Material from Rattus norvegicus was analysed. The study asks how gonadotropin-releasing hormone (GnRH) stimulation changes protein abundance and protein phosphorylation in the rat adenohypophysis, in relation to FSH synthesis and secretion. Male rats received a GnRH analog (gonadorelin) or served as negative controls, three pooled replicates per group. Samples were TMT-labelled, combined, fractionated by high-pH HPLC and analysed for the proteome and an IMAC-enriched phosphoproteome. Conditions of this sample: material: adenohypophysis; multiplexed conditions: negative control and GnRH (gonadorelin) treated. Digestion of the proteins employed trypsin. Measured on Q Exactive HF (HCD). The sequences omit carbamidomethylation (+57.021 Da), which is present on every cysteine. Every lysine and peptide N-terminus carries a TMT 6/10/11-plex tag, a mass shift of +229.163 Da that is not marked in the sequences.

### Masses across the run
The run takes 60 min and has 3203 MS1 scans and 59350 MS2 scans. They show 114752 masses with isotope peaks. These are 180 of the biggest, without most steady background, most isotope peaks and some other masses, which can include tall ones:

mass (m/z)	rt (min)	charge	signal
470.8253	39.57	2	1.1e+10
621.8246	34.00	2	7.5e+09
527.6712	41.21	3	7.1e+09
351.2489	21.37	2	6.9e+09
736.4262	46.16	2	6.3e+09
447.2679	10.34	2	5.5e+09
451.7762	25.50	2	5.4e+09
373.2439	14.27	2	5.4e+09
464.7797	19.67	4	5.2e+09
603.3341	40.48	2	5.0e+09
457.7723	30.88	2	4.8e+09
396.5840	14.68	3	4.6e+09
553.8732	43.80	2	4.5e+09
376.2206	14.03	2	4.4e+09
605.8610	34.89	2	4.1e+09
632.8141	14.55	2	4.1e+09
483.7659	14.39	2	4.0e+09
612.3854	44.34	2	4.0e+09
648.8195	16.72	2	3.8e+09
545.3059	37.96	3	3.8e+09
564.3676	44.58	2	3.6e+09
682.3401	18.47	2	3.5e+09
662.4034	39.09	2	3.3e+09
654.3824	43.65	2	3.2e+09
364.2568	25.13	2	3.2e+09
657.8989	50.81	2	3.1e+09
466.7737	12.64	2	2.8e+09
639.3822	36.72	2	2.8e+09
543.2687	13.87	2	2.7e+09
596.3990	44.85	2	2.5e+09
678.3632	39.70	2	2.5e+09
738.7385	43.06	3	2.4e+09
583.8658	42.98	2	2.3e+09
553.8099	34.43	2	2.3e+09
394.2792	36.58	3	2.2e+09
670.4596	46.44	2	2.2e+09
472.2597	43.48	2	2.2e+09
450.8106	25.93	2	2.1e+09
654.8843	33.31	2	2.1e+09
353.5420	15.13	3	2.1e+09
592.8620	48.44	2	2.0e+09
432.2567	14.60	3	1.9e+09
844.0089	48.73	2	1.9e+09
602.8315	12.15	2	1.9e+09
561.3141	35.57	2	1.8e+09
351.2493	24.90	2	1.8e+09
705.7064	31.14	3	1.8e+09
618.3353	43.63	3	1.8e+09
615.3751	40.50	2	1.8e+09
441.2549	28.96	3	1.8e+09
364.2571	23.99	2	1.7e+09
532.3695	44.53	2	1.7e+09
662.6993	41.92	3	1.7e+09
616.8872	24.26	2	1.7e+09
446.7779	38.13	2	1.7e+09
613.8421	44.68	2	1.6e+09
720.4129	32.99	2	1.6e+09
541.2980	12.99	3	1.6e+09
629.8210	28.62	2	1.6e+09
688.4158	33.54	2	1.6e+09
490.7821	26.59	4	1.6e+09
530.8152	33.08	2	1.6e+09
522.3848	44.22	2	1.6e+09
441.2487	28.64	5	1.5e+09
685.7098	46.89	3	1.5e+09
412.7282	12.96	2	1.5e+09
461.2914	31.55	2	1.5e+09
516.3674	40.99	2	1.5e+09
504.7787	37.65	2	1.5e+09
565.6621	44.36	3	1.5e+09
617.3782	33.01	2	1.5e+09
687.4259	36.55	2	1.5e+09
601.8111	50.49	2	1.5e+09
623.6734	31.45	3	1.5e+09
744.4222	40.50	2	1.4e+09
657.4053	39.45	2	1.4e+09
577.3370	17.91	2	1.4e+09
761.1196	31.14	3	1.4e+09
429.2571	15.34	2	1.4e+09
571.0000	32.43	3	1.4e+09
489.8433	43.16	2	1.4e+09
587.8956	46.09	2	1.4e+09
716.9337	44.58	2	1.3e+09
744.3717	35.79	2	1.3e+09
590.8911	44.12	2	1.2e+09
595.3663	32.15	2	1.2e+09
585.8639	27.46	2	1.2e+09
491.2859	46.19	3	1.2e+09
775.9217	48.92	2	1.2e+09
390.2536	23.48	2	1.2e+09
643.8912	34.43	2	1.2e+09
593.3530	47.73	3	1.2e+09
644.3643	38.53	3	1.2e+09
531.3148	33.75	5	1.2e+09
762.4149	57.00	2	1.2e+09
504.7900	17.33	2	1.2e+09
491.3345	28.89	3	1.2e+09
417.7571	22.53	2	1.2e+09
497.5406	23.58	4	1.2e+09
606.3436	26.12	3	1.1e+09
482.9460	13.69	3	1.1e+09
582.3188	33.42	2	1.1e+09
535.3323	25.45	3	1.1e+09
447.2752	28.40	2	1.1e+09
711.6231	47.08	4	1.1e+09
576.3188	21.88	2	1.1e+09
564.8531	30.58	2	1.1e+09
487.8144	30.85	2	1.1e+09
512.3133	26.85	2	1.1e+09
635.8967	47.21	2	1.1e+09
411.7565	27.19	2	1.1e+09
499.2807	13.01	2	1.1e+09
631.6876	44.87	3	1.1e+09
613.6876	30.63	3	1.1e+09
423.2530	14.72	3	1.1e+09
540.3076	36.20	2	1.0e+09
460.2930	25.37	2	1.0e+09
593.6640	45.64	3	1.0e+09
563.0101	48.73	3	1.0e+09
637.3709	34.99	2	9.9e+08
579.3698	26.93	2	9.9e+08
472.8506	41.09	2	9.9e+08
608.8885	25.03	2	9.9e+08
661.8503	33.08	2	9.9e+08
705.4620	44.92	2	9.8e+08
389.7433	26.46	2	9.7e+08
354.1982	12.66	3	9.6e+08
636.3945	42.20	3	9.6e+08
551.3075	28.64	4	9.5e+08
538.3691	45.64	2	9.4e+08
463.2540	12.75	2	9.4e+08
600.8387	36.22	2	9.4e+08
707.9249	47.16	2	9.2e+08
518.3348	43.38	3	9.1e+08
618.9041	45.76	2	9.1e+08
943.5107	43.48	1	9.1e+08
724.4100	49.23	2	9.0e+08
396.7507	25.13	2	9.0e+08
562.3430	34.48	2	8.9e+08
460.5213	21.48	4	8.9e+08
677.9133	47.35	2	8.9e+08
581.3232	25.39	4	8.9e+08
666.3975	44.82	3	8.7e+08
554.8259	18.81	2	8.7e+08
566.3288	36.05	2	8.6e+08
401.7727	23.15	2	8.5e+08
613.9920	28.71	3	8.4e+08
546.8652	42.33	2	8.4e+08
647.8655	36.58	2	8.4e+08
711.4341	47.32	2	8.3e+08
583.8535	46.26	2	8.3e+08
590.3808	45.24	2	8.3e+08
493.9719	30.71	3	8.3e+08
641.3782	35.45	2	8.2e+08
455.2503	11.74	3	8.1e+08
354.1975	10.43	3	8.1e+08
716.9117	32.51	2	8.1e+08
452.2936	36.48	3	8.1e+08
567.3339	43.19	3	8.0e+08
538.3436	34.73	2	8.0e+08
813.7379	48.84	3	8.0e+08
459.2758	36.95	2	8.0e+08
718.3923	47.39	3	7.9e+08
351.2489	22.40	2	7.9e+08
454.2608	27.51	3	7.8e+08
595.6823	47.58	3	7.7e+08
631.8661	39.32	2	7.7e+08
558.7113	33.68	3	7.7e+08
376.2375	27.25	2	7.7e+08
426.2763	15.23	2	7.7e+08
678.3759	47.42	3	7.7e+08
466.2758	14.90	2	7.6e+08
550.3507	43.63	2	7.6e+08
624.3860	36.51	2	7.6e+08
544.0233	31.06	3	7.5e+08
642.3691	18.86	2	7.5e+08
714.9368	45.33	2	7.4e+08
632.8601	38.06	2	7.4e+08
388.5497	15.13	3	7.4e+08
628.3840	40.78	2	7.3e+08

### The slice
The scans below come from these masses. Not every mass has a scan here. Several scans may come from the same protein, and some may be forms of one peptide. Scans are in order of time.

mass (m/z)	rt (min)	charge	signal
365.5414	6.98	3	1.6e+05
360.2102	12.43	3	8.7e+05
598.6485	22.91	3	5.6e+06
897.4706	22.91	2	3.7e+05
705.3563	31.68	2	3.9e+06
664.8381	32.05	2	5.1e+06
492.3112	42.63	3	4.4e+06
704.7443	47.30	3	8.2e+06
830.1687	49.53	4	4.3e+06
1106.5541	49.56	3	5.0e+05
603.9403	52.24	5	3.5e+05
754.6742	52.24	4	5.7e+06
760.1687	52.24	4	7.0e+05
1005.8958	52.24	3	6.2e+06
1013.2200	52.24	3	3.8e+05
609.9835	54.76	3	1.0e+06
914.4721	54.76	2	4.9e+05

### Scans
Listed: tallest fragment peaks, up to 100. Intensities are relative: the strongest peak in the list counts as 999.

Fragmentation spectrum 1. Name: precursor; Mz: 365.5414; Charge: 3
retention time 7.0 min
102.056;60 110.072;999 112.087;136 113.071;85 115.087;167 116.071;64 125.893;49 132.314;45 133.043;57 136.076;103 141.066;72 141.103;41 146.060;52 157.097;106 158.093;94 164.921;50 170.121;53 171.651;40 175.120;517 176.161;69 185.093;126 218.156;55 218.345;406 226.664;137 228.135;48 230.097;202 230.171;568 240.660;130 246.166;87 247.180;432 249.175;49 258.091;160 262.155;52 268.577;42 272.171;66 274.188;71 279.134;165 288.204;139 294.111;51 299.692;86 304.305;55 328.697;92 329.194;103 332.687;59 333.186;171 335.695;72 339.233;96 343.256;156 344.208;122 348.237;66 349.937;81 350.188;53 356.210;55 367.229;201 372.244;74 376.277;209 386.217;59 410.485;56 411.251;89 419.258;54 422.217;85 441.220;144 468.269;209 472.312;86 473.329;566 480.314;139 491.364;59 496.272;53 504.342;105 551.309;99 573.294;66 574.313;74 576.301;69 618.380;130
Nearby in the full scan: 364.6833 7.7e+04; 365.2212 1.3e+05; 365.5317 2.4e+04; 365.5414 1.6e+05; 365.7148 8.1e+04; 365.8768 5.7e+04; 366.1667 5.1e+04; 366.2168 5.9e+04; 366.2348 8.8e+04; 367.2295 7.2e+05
Fragment annotation: y1 (175.120), y2 (274.188), y3 (411.251), y4 (468.269), b1 (343.256), b2 (480.314), b2++ (240.660), y1-NH3 (158.093), y5-CH4SO (551.309), p-CH4SO+++ (344.208), imm H (110.072), imm R-NH3 (112.087), cleaved tag (230.171)
Sequence: LHM[+15.9949]GHVR (near certain, 99%)
Protein: leucine--tRNA ligase (Lars2, A0A8I5ZU78)

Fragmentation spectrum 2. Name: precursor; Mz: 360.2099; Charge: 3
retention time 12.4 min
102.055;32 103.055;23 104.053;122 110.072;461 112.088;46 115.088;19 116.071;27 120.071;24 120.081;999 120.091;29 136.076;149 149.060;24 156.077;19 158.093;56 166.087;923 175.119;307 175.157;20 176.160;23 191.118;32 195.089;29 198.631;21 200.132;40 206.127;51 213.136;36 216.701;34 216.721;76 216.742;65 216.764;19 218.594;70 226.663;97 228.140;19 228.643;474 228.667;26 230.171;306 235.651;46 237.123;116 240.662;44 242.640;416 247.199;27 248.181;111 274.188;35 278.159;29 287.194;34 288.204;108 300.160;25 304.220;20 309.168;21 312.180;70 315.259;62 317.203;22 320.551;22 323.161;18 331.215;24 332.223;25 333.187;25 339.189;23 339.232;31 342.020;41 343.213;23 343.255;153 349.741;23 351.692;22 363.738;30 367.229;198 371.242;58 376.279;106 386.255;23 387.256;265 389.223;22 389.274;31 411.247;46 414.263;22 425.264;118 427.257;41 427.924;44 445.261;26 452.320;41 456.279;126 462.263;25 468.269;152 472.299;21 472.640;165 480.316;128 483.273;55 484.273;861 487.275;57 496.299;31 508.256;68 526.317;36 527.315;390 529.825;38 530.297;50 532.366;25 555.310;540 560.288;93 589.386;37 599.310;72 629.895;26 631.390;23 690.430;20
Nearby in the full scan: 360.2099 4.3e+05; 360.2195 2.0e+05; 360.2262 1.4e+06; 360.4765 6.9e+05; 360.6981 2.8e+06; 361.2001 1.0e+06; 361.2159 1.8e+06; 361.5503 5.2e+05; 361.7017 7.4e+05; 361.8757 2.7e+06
Against scan 1, the neutral mass is about 15.99 Da lighter. Recurring here: that scan's b1, b2, b2++, y1, y2, y3 and y4.
Fragment annotation: y1 (175.119), y2 (274.188), y3 (411.247), y3++ (206.127), y4 (468.269), y5 (599.310), y5++ (300.160), b1 (343.255), b2 (480.316), b2++ (240.662), y1-NH3 (158.093), a1 (315.259), a2 (452.320), imm M (104.053), imm H (110.072), imm R-NH3 (112.088), cleaved tag (230.171)
Sequence: LHMGHVR (near certain, 99%)
Protein: leucine--tRNA ligase (Lars2, A0A8I5ZU78)

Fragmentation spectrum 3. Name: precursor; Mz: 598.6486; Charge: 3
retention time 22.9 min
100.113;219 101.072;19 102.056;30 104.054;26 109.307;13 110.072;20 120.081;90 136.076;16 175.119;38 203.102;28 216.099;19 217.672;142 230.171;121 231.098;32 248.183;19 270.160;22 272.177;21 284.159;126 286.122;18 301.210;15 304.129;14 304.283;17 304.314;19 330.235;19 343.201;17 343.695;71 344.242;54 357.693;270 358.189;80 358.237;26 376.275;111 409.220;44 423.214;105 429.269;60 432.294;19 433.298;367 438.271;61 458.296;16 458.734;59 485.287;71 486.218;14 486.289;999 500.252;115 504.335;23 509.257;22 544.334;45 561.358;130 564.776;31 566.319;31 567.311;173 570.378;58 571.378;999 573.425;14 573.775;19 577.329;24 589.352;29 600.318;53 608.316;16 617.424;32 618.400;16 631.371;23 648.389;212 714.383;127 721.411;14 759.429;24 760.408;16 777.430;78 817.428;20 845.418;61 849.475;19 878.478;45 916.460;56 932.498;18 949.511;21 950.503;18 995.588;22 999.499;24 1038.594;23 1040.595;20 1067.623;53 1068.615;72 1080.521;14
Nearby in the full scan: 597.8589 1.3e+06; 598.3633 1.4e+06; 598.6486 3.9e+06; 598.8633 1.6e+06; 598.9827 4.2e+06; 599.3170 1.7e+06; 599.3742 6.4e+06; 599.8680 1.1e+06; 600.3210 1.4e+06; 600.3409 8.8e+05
Fragment annotation: y1 (376.275), y2 (433.298), y3 (561.358), y4 (648.389), y5 (777.430), y6 (878.478), y7 (949.511), b1 (301.210), b2 (438.271), b3 (567.311), b3++ (284.159), b4 (714.383), b4++ (357.693), b5 (845.418), b5++ (423.214), b6 (916.460), b6++ (458.734), b7++ (509.257), b8++ (573.775), y3-NH3 (544.334), y4-NH3 (631.371), y5-H2O (759.429), y5-NH3 (760.408), y7-NH3 (932.498), b7-H2O (999.499), b7-H2O++ (500.252), b8-H2O++ (564.776), a5 (817.428), imm Q (101.072), imm E (102.056), imm M (104.054), imm H (110.072), imm F (120.081), cleaved tag (230.171)
Sequence: AHEFMATESQGK (near certain, 99%)
Protein: La ribonucleoprotein domain family, member 6 (Predicted) (Larp6, A6J549)

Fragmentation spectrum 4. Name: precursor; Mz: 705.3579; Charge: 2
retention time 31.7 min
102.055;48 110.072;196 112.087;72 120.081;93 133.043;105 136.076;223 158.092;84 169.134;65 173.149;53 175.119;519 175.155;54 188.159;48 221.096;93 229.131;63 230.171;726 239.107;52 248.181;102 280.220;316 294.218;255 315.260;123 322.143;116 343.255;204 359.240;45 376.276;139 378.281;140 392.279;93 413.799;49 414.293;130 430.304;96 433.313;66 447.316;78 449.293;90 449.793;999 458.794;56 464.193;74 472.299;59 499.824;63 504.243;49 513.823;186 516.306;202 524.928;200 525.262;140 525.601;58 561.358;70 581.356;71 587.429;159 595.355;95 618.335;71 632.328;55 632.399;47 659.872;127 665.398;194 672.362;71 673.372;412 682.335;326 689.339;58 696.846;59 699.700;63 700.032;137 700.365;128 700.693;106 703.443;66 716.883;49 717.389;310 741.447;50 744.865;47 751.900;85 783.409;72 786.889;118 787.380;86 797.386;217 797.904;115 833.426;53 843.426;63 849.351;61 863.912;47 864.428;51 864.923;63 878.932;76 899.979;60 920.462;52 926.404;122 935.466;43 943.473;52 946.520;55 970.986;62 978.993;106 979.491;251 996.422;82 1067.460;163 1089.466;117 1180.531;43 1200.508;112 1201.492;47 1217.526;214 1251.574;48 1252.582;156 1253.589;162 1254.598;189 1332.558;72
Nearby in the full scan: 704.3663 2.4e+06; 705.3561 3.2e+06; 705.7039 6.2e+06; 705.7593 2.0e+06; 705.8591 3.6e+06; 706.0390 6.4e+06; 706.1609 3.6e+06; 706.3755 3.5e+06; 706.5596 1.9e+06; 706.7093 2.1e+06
Fragment annotation: y1 (175.119), y3 (464.193), y7 (849.351), y8 (996.422), y9 (1067.460), b1 (343.255), b2 (414.293), b3 (561.358), b4 (632.399), b7 (946.520), y1-NH3 (158.092), a1 (315.260), p-NH3++ (696.846), imm E (102.055), imm R-NH3 (112.087), imm F (120.081), imm C(cam) (133.043), cleaved tag (230.171)
Sequence: LAFAANECER (very likely, 90%)
Protein: Valine--tRNA ligase, mitochondrial (Vars2, Q6MG21)
Further peaks fit a co-eluting peptide: KPVDQYEDCYLAR, 3+, precursor 705.70. Ions: y3 (359.240), y5 (682.335), y7 (926.404), y8 (1089.466), y9 (1217.526), y10 (1332.558)

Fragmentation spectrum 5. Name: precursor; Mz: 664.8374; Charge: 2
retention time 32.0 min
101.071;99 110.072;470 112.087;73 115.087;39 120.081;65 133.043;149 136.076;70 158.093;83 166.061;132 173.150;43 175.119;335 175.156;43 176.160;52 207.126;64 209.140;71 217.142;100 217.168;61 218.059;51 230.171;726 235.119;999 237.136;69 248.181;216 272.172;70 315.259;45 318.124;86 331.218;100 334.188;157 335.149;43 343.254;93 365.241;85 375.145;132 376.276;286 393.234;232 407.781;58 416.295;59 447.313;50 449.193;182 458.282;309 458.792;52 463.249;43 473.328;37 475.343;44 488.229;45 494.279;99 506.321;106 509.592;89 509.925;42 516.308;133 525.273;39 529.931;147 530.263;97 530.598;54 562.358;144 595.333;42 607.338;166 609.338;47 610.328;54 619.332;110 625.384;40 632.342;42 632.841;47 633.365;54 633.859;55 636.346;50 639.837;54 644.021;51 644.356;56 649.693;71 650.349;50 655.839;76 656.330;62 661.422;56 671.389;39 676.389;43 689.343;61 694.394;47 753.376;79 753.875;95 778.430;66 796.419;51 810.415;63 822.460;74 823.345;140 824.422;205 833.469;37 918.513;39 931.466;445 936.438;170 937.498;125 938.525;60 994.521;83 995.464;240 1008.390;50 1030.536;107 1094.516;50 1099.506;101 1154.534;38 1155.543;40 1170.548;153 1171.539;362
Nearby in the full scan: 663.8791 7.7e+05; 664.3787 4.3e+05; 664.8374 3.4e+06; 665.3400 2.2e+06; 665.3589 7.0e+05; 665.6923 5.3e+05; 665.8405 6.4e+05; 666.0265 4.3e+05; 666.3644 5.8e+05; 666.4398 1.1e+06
Fragment annotation: y1 (175.119), y2 (335.149), y7 (823.345), y8 (936.438), b1 (393.234), b2 (506.321), b4 (753.376), b5 (824.422), b6 (937.498), b7 (994.521), b8 (1154.534), y1-NH3 (158.093), y2-NH3 (318.124), y3-NH3 (375.145), y4-NH3 (488.229), a1 (365.241), a5 (796.419), p-H2O++ (655.839), p-NH3++ (656.330), imm R-NH3 (112.087), imm C(cam) (133.043), imm Y (136.076), cleaved tag (230.171), b8 M+1 (1155.543)
Sequence: YICSALGCR (near certain, 99%)
Protein: Eukaryotic translation initiation factor 2-alpha kinase 3 (Eif2ak3, Q9Z1Z1)

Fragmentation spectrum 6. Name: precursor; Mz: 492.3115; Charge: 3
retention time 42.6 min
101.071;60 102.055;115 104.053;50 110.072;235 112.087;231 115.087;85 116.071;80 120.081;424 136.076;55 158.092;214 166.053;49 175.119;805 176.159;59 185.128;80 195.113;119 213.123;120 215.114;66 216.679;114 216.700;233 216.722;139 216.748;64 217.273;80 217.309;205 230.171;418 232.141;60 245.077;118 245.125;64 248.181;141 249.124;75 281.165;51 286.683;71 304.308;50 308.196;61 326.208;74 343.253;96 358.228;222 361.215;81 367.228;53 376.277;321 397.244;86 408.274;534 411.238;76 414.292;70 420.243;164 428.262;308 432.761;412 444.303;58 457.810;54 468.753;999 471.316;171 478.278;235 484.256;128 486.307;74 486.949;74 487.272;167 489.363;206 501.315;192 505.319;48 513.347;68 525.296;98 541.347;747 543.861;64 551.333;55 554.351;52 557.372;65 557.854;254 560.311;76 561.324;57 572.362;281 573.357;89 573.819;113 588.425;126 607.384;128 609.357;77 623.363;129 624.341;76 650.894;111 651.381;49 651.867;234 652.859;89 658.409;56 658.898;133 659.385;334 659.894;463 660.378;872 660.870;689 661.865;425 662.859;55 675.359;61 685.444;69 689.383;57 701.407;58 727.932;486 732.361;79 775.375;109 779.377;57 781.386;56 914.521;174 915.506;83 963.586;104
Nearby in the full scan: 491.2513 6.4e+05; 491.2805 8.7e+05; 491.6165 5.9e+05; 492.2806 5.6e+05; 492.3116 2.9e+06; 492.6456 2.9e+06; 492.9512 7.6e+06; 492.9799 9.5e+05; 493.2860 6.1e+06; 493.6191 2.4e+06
Fragment annotation: y1 (175.119), y3 (361.215), y5 (660.378), b1 (343.253), b3++ (408.274), b4++ (501.315), b5++ (557.854), b6++ (607.384), b7++ (650.894), y1-NH3 (158.092), y2-NH3 (245.125), p-H2O+++ (486.307), imm R-NH3 (112.087), cleaved tag (230.171)
Sequence: LKDWLVSR (very likely, 95%)
Protein: leucine--tRNA ligase (Lars2, A0A8I5ZU78)

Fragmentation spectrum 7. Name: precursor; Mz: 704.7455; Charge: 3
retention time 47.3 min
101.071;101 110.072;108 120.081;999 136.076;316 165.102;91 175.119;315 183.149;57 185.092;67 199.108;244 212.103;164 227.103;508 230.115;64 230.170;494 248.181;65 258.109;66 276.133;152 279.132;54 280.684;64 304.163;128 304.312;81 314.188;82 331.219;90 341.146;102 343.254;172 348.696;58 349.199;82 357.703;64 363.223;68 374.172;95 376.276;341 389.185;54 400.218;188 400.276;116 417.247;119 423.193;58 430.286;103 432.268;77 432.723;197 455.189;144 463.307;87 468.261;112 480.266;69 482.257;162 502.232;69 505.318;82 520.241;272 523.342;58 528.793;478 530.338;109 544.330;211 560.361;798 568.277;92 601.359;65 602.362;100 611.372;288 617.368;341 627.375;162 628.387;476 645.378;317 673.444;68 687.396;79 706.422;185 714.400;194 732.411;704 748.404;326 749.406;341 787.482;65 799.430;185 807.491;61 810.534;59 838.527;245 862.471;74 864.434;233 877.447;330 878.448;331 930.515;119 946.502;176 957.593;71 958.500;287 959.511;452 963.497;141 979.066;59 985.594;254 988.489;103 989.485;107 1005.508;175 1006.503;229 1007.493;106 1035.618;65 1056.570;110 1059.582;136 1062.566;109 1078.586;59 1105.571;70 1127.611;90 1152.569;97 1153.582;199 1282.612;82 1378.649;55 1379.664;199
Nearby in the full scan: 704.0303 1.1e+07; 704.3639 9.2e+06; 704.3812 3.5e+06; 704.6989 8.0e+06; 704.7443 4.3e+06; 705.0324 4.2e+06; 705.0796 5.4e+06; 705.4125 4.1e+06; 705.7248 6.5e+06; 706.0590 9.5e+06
Fragment annotation: y1 (376.276), y2 (463.307), y3 (560.361), y3++ (280.684), y4 (673.444), y5 (787.482), b1 (331.219), b2 (432.268), b4 (628.387), b6 (838.527), b7 (985.594), a6 (810.534), a7 (957.593), internal-PNE (341.146), internal-PNEN (455.189), internal-PNENL (568.277), imm F (120.081), cleaved tag (230.170)
Sequence: TTPVPLFPNENLPSK (near certain, 99%)
Protein: La ribonucleoprotein domain family, member 6 (Predicted) (Larp6, A6J549)
Further peaks fit a co-eluting peptide: LSNTSPEFQEMSLLER, 3+, precursor 704.03. Ions: y1 (175.119), y2 (304.163), y3 (417.247), b2 (430.286), b3 (544.330), b4 (645.378), b5 (732.411), y6 (748.404), y7 (877.447), b7 (958.500), y8 (1005.508), b8 (1105.571), y9 (1152.569)

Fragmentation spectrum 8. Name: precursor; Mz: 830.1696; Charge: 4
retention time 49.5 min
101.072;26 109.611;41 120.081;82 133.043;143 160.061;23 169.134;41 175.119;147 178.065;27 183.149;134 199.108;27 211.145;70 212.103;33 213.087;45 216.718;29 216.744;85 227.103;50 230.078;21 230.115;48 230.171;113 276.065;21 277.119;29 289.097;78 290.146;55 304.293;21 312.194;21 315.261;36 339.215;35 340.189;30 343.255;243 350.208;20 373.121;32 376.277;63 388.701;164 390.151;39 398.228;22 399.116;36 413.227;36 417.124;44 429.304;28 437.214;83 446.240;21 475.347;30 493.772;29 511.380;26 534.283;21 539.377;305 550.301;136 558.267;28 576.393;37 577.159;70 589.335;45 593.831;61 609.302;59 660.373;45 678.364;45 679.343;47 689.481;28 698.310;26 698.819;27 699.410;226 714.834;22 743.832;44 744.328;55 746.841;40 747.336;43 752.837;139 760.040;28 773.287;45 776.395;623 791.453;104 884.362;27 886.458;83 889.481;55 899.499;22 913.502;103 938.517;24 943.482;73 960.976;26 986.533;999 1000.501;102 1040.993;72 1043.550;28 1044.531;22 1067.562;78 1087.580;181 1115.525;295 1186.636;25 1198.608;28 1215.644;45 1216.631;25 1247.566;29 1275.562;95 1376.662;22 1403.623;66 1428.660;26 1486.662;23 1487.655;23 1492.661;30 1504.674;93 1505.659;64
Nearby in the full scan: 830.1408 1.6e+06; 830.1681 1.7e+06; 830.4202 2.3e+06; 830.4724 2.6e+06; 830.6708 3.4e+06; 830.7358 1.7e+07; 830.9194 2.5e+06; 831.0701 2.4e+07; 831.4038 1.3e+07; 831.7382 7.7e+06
Fragment annotation: y1 (175.119), y4 (446.240), y5 (609.302), y7 (884.362), y12++ (698.310), y13 (1492.661), y13++ (746.841), y15++ (960.976), y16++ (1040.993), b4 (678.364), b5 (791.453), b6 (938.517), b7 (1067.562), b12++ (913.502), y13-CH4SO (1428.660), y13-CH4SO++ (714.834), y22-NH3++ (1376.662), imm F (120.081), imm C(cam) (133.043), cleaved tag (230.171)
Sequence: AFTELFEVACAKPPPM[+15.9949]GLCDYPSSR (very likely, 90%)
Protein: Tubulin tyrosine ligase like 12 (Ttll12, D4A1Q9)

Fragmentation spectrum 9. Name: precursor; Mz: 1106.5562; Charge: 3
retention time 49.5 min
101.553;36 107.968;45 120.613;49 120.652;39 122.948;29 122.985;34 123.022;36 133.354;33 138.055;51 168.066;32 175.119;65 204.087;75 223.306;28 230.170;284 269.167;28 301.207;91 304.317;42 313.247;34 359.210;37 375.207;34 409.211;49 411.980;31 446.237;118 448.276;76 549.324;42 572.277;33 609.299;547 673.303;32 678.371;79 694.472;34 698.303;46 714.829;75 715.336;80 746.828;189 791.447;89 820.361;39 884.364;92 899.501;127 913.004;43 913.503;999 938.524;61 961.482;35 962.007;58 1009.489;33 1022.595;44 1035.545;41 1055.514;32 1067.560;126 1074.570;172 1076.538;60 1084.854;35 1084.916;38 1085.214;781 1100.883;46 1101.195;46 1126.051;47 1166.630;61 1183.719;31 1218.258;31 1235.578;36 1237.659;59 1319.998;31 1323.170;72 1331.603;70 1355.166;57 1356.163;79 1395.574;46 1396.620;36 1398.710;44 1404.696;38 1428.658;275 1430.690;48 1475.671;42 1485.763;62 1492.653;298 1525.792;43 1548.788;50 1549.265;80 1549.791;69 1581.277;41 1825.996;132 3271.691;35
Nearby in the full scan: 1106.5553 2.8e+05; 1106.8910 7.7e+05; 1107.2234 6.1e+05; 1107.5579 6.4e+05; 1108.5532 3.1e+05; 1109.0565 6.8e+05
Same neutral mass as scan 8, at another charge and at about the same time. Shared peaks include scan 8's b12++, y1, y4, y5, y7, y12++, y13 and y13++.
Fragment annotation: y1 (175.119), y4 (446.237), y5 (609.299), y7 (884.364), y12++ (698.303), y13 (1492.653), y13++ (746.828), y18++ (1126.051), b1 (301.207), b2 (448.276), b3 (549.324), b4 (678.371), b5 (791.447), b6 (938.524), b7 (1067.560), b8 (1166.630), b9 (1237.659), b12 (1825.996), b12++ (913.503), b20++ (1355.166), y12-CH4SO (1331.603), y13-CH4SO (1428.658), y13-CH4SO++ (714.829), p-CH4SO+++ (1085.214), p-NH3+++ (1100.883), cleaved tag (230.170), y13-CH4SO++ M+1 (715.336)
Sequence: AFTELFEVACAKPPPM[+15.9949]GLCDYPSSR (near certain, 99%)
Protein: Tubulin tyrosine ligase like 12 (Ttll12, D4A1Q9)

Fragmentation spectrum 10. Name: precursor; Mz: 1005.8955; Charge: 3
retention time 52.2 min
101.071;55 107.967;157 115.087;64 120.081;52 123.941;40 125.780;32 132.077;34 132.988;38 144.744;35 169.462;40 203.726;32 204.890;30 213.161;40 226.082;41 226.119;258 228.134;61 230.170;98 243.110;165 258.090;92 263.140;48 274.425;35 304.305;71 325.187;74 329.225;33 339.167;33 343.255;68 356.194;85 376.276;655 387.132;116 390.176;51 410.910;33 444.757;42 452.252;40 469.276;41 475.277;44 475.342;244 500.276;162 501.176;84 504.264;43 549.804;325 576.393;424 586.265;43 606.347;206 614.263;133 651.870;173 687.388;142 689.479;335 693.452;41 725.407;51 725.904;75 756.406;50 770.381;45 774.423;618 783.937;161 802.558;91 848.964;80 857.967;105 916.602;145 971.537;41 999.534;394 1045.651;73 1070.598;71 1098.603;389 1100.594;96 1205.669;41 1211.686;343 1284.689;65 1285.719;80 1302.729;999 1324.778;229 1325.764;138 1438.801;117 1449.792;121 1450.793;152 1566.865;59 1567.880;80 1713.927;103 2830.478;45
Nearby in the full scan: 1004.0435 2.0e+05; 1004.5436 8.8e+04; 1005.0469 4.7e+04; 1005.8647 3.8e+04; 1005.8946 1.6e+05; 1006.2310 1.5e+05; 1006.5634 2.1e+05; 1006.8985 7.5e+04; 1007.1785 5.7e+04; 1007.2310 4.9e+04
Fragment annotation: y1 (376.276), y2 (475.342), y3 (576.393), y4 (689.479), y5 (802.558), y6 (916.602), y7 (1045.651), y8 (1205.669), y9 (1302.729), y9++ (651.870), y10 (1449.792), y10++ (725.407), b1 (343.255), b4 (687.388), b5 (774.423), b7 (999.534), b8 (1098.603), b9 (1211.686), b10 (1324.778), b11 (1438.801), b12 (1566.865), b13 (1713.927), y9-NH3 (1285.719), y20-H2O++ (1284.689), b5-H2O (756.406), a7 (971.537), internal-VL (213.161), internal-PQ (226.119), internal-QV (228.134), internal-NQ (243.110), internal-PC (258.090), internal-PQV (325.187), internal-LNQ (356.194), internal-PCE (387.132), internal-NQF (390.176), internal-LLNQ (469.276), internal-PCEN (501.176), internal-PCENL (614.263), imm Q (101.071), imm F (120.081), cleaved tag (230.170), y10++ M+1 (725.904), y10 M+1 (1450.793), b12 M+1 (1567.880)
Sequence: LSQESPQVLLNQFPCENLLTVK (near certain, 99%)
Protein: Tubulin tyrosine ligase like 12 (Ttll12, D4A1Q9)

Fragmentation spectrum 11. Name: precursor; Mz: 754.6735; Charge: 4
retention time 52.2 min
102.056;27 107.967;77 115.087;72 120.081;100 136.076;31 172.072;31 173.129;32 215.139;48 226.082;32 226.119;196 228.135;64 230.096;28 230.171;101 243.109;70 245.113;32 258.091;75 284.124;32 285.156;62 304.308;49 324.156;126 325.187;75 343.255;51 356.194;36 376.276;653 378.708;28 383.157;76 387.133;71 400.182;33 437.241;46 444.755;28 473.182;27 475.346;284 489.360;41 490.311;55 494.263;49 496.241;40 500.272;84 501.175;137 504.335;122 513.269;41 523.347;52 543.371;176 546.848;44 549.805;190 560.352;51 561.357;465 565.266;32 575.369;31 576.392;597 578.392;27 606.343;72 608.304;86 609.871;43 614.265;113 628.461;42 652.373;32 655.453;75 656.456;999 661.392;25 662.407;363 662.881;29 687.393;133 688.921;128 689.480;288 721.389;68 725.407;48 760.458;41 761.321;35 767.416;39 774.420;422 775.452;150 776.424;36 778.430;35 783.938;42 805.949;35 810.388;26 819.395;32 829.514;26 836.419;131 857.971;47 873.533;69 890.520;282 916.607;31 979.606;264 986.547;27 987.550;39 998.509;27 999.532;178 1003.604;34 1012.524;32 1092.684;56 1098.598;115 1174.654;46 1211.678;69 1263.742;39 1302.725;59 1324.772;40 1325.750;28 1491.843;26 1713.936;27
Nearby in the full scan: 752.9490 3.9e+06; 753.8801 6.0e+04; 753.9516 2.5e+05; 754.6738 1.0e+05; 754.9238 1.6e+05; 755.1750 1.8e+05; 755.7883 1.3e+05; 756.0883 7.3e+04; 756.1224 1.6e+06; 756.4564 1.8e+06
The same neutral mass as scan 10, in a different charge state and at about the same time. The peaks in common include scan 10's b13, y1, y2, y3, y4, y6, y9 and y10++.
Fragment annotation: y1 (376.276), y2 (475.346), y3 (576.392), y4 (689.480), y6 (916.607), y9 (1302.725), y10++ (725.407), b1 (343.255), b4 (687.393), b5 (774.420), b7 (999.532), b8 (1098.598), b9 (1211.678), b10 (1324.772), b13 (1713.936), internal-PQV (325.187), internal-LNQ (356.194), internal-PCE (387.133), internal-PCEN (501.175), internal-PCENL (614.265), imm E (102.056), imm F (120.081), cleaved tag (230.171)
Sequence: LSQESPQVLLNQFPCENLLTVK (near certain, 99%)
Protein: Tubulin tyrosine ligase like 12 (Ttll12, D4A1Q9)

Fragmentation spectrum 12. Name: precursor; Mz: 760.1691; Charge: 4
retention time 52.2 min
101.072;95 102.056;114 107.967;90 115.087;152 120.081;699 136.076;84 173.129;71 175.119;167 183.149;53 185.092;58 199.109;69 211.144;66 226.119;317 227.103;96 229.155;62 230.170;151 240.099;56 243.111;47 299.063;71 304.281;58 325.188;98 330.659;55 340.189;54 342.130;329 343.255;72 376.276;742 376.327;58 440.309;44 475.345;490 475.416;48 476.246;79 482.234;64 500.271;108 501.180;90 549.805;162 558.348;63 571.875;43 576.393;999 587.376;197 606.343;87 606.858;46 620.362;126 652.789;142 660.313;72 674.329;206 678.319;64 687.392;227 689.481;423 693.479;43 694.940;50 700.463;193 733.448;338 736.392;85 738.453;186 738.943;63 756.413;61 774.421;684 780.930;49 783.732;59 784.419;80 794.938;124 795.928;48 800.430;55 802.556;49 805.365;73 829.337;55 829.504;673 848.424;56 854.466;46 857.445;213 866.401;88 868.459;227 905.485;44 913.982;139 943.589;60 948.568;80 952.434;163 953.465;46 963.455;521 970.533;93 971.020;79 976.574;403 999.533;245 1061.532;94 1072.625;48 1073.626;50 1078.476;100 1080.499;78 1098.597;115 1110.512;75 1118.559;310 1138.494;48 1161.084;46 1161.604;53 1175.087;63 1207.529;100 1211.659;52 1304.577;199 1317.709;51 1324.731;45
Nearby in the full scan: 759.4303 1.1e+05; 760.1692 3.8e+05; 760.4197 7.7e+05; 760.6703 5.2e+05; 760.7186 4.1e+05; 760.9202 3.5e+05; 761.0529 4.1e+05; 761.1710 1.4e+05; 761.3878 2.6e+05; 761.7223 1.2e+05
Against scan 11, the neutral mass is about 21.98 Da heavier. The peaks in common include that scan's b4, b5, b7, b8, y1, y2, y3 and y4. Moved by the same mass, divided by the ion's charge: scan 11's y9 to 1324.731, y10++ to 736.392.
Fragment annotation: y1 (376.276), y2 (475.345), y3 (576.393), y4 (689.481), y5 (802.556), y9 (1324.731), y10++ (736.392), y11++ (800.430), y12++ (857.445), y13++ (913.982), y14++ (970.533), b1 (343.255), b3 (558.348), b4 (687.392), b5 (774.421), b7 (999.533), b8 (1098.597), y12-H2O++ (848.424), y13-NH3++ (905.485), b5-H2O (756.413), internal-PQV (325.188), imm Q (101.072), imm E (102.056), imm F (120.081), cleaved tag (230.170)
Sequence: LSQESPQVLLNQFPCENLLTVK and a sodium ion in place of a proton (+21.982 Da), position not fixed by the fragments (very likely, 90%)
Protein: Tubulin tyrosine ligase like 12 (Ttll12, D4A1Q9)

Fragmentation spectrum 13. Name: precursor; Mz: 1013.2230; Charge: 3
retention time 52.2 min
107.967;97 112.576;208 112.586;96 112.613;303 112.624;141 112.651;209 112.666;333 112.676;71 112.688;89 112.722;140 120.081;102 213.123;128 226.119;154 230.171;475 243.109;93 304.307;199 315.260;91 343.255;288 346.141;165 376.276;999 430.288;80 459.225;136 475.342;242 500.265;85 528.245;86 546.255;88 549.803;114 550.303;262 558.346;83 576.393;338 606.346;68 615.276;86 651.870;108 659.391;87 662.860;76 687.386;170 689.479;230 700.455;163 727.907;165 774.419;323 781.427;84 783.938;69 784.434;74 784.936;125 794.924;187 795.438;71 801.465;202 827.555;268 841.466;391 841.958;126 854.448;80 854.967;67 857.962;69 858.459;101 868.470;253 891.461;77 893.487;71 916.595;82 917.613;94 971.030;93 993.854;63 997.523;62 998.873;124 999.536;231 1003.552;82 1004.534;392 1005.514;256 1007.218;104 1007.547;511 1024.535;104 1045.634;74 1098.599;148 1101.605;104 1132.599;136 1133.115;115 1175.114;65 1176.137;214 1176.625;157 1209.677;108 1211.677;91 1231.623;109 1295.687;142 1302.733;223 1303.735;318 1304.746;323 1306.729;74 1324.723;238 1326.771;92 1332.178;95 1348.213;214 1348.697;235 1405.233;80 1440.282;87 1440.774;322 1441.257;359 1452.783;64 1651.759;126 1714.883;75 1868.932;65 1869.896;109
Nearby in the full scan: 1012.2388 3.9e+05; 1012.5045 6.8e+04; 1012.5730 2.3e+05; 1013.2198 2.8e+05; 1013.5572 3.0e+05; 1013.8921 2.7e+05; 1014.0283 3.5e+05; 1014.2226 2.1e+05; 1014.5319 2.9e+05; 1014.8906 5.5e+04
The same neutral mass as scan 12, at another charge and at about the same time. Shared peaks include scan 12's b5, b7, b8, y1, y2, y3, y4 and y9.
Fragment annotation: y1 (376.276), y2 (475.342), y3 (576.393), y4 (689.479), y6 (916.595), y9 (1324.723), y9++ (662.860), y18++ (1176.137), y21++ (1348.213), b1 (343.255), b2 (430.288), b3 (558.346), b4 (687.386), b5 (774.419), b7 (999.536), b8 (1098.599), b9 (1211.677), y20-H2O++ (1295.687), b6-NH3 (854.448), a1 (315.260), a4 (659.391), p-H2O+++ (1007.218), p-NH3+++ (1007.547), imm F (120.081), cleaved tag (230.171)
Sequence: LSQESPQVLLNQFPCENLLTVK and a sodium ion in place of a proton (+21.982 Da), position not fixed by the fragments (very likely, 90%)
Protein: Tubulin tyrosine ligase like 12 (Ttll12, D4A1Q9)

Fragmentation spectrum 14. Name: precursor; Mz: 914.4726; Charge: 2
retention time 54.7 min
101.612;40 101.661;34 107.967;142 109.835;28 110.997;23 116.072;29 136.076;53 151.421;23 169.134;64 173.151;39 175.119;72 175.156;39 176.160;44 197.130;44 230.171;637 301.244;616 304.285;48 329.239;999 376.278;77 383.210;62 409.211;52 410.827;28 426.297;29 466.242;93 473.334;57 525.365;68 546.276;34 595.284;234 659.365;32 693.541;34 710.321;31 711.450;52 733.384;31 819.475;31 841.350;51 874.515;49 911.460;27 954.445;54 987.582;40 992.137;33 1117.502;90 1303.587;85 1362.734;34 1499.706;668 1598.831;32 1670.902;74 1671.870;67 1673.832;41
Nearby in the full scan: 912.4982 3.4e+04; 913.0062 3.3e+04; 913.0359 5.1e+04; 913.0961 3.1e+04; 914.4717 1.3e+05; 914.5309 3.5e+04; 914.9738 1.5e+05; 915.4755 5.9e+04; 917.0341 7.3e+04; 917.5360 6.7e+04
Fragment annotation: y1 (175.119), y4 (466.242), y5 (595.284), y6 (710.321), y7 (841.350), y8 (954.445), y9 (1117.502), y10 (1303.587), y12 (1499.706), b1 (329.239), b2 (426.297), b3 (525.365), b4 (711.450), b5 (874.515), b6 (987.582), a1 (301.244), internal-PV-CO (169.134), internal-PV (197.130), internal-PVW (383.210), internal-PVWY (546.276), imm Y (136.076), cleaved tag (230.171)
Sequence: VPVWYIMDEFGSR (near certain, 99%)
Protein: Tubulin tyrosine ligase like 12 (Ttll12, D4A1Q9)

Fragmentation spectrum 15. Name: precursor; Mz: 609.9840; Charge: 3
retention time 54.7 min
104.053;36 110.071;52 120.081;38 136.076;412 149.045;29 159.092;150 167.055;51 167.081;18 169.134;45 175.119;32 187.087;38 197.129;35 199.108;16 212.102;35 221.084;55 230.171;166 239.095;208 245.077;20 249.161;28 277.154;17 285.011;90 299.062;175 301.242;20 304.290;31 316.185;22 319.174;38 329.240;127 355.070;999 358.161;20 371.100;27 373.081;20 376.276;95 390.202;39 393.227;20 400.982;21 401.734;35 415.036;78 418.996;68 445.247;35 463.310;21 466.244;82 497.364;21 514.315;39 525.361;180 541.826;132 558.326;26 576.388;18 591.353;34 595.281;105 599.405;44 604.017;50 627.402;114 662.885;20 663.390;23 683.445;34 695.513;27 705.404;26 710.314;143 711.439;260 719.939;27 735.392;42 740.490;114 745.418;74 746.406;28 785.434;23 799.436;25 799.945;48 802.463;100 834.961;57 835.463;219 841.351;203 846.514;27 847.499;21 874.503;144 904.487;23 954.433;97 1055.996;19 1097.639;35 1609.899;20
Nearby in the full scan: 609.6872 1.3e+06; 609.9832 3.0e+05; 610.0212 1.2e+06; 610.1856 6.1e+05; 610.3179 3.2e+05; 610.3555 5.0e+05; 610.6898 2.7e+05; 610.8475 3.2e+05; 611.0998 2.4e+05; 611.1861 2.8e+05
The same neutral mass as scan 14, at another charge and at about the same time. Shared peaks include scan 14's b4, b5, y1, y4, y5, y6, y7 and y8.
Fragment annotation: y1 (175.119), y3 (319.174), y4 (466.244), y5 (595.281), y6 (710.314), y7 (841.351), y8 (954.433), b1 (329.240), b3 (525.361), b4 (711.439), b5 (874.503), a1 (301.242), a3 (497.364), a4 (683.445), a5 (846.514), imm M (104.053), imm F (120.081), imm Y (136.076), imm W (159.092), cleaved tag (230.171)
Sequence: VPVWYIMDEFGSR (near certain, 99%)
Protein: Tubulin tyrosine ligase like 12 (Ttll12, D4A1Q9)
Further peaks fit a co-eluting peptide: GLGGILLEDIEEGLPNSQK, 4+, precursor 610.85. Ions: y1 (376.276), b5 (627.402), b6 (740.490), y5 (802.463), b9 (1097.639)

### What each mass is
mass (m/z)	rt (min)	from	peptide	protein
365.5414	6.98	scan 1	LHM[+15.9949]GHVR	Lars2
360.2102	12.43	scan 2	LHMGHVR	Lars2
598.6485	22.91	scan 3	AHEFMATESQGK	Larp6
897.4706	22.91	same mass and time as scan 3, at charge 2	AHEFMATESQGK	Larp6
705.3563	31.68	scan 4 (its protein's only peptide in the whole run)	LAFAANECER	Vars2 (rests on one peptide)
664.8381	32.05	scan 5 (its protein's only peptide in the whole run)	YICSALGCR	Eif2ak3 (rests on one peptide)
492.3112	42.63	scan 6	LKDWLVSR	Lars2
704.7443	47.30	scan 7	TTPVPLFPNENLPSK	Larp6
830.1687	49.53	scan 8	AFTELFEVACAKPPPM[+15.9949]GLCDYPSSR	Ttll12
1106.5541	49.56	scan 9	AFTELFEVACAKPPPM[+15.9949]GLCDYPSSR	Ttll12
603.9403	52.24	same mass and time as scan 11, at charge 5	LSQESPQVLLNQFPCENLLTVK	Ttll12
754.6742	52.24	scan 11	LSQESPQVLLNQFPCENLLTVK	Ttll12
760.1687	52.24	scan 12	LSQESPQVLLNQFPCENLLTVK + a sodium ion in place of a proton (+21.982 Da) (site open)	Ttll12
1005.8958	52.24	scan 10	LSQESPQVLLNQFPCENLLTVK	Ttll12
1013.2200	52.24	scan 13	LSQESPQVLLNQFPCENLLTVK plus a sodium ion in place of a proton (+21.982 Da), site not determined	Ttll12
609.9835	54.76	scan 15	VPVWYIMDEFGSR	Ttll12
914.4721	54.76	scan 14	VPVWYIMDEFGSR	Ttll12

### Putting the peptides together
- Scans 1, 2 and 6: 2 peptides of leucine--tRNA ligase (Lars2, A0A8I5ZU78). These scans cover residues 96-102 and 443-450 of its 902 residues.
- Scans 3 and 7: 2 peptides of La ribonucleoprotein domain family, member 6 (Predicted) (Larp6, A6J549). These scans cover residues 170-184 and 272-283 of its 492 residues.
- Scans 8, 9, 10, 11, 12, 13, 14 and 15: 3 peptides of Tubulin tyrosine ligase like 12 (Ttll12, D4A1Q9). These scans cover residues 232-244, 391-412 and 598-622 of its 688 residues.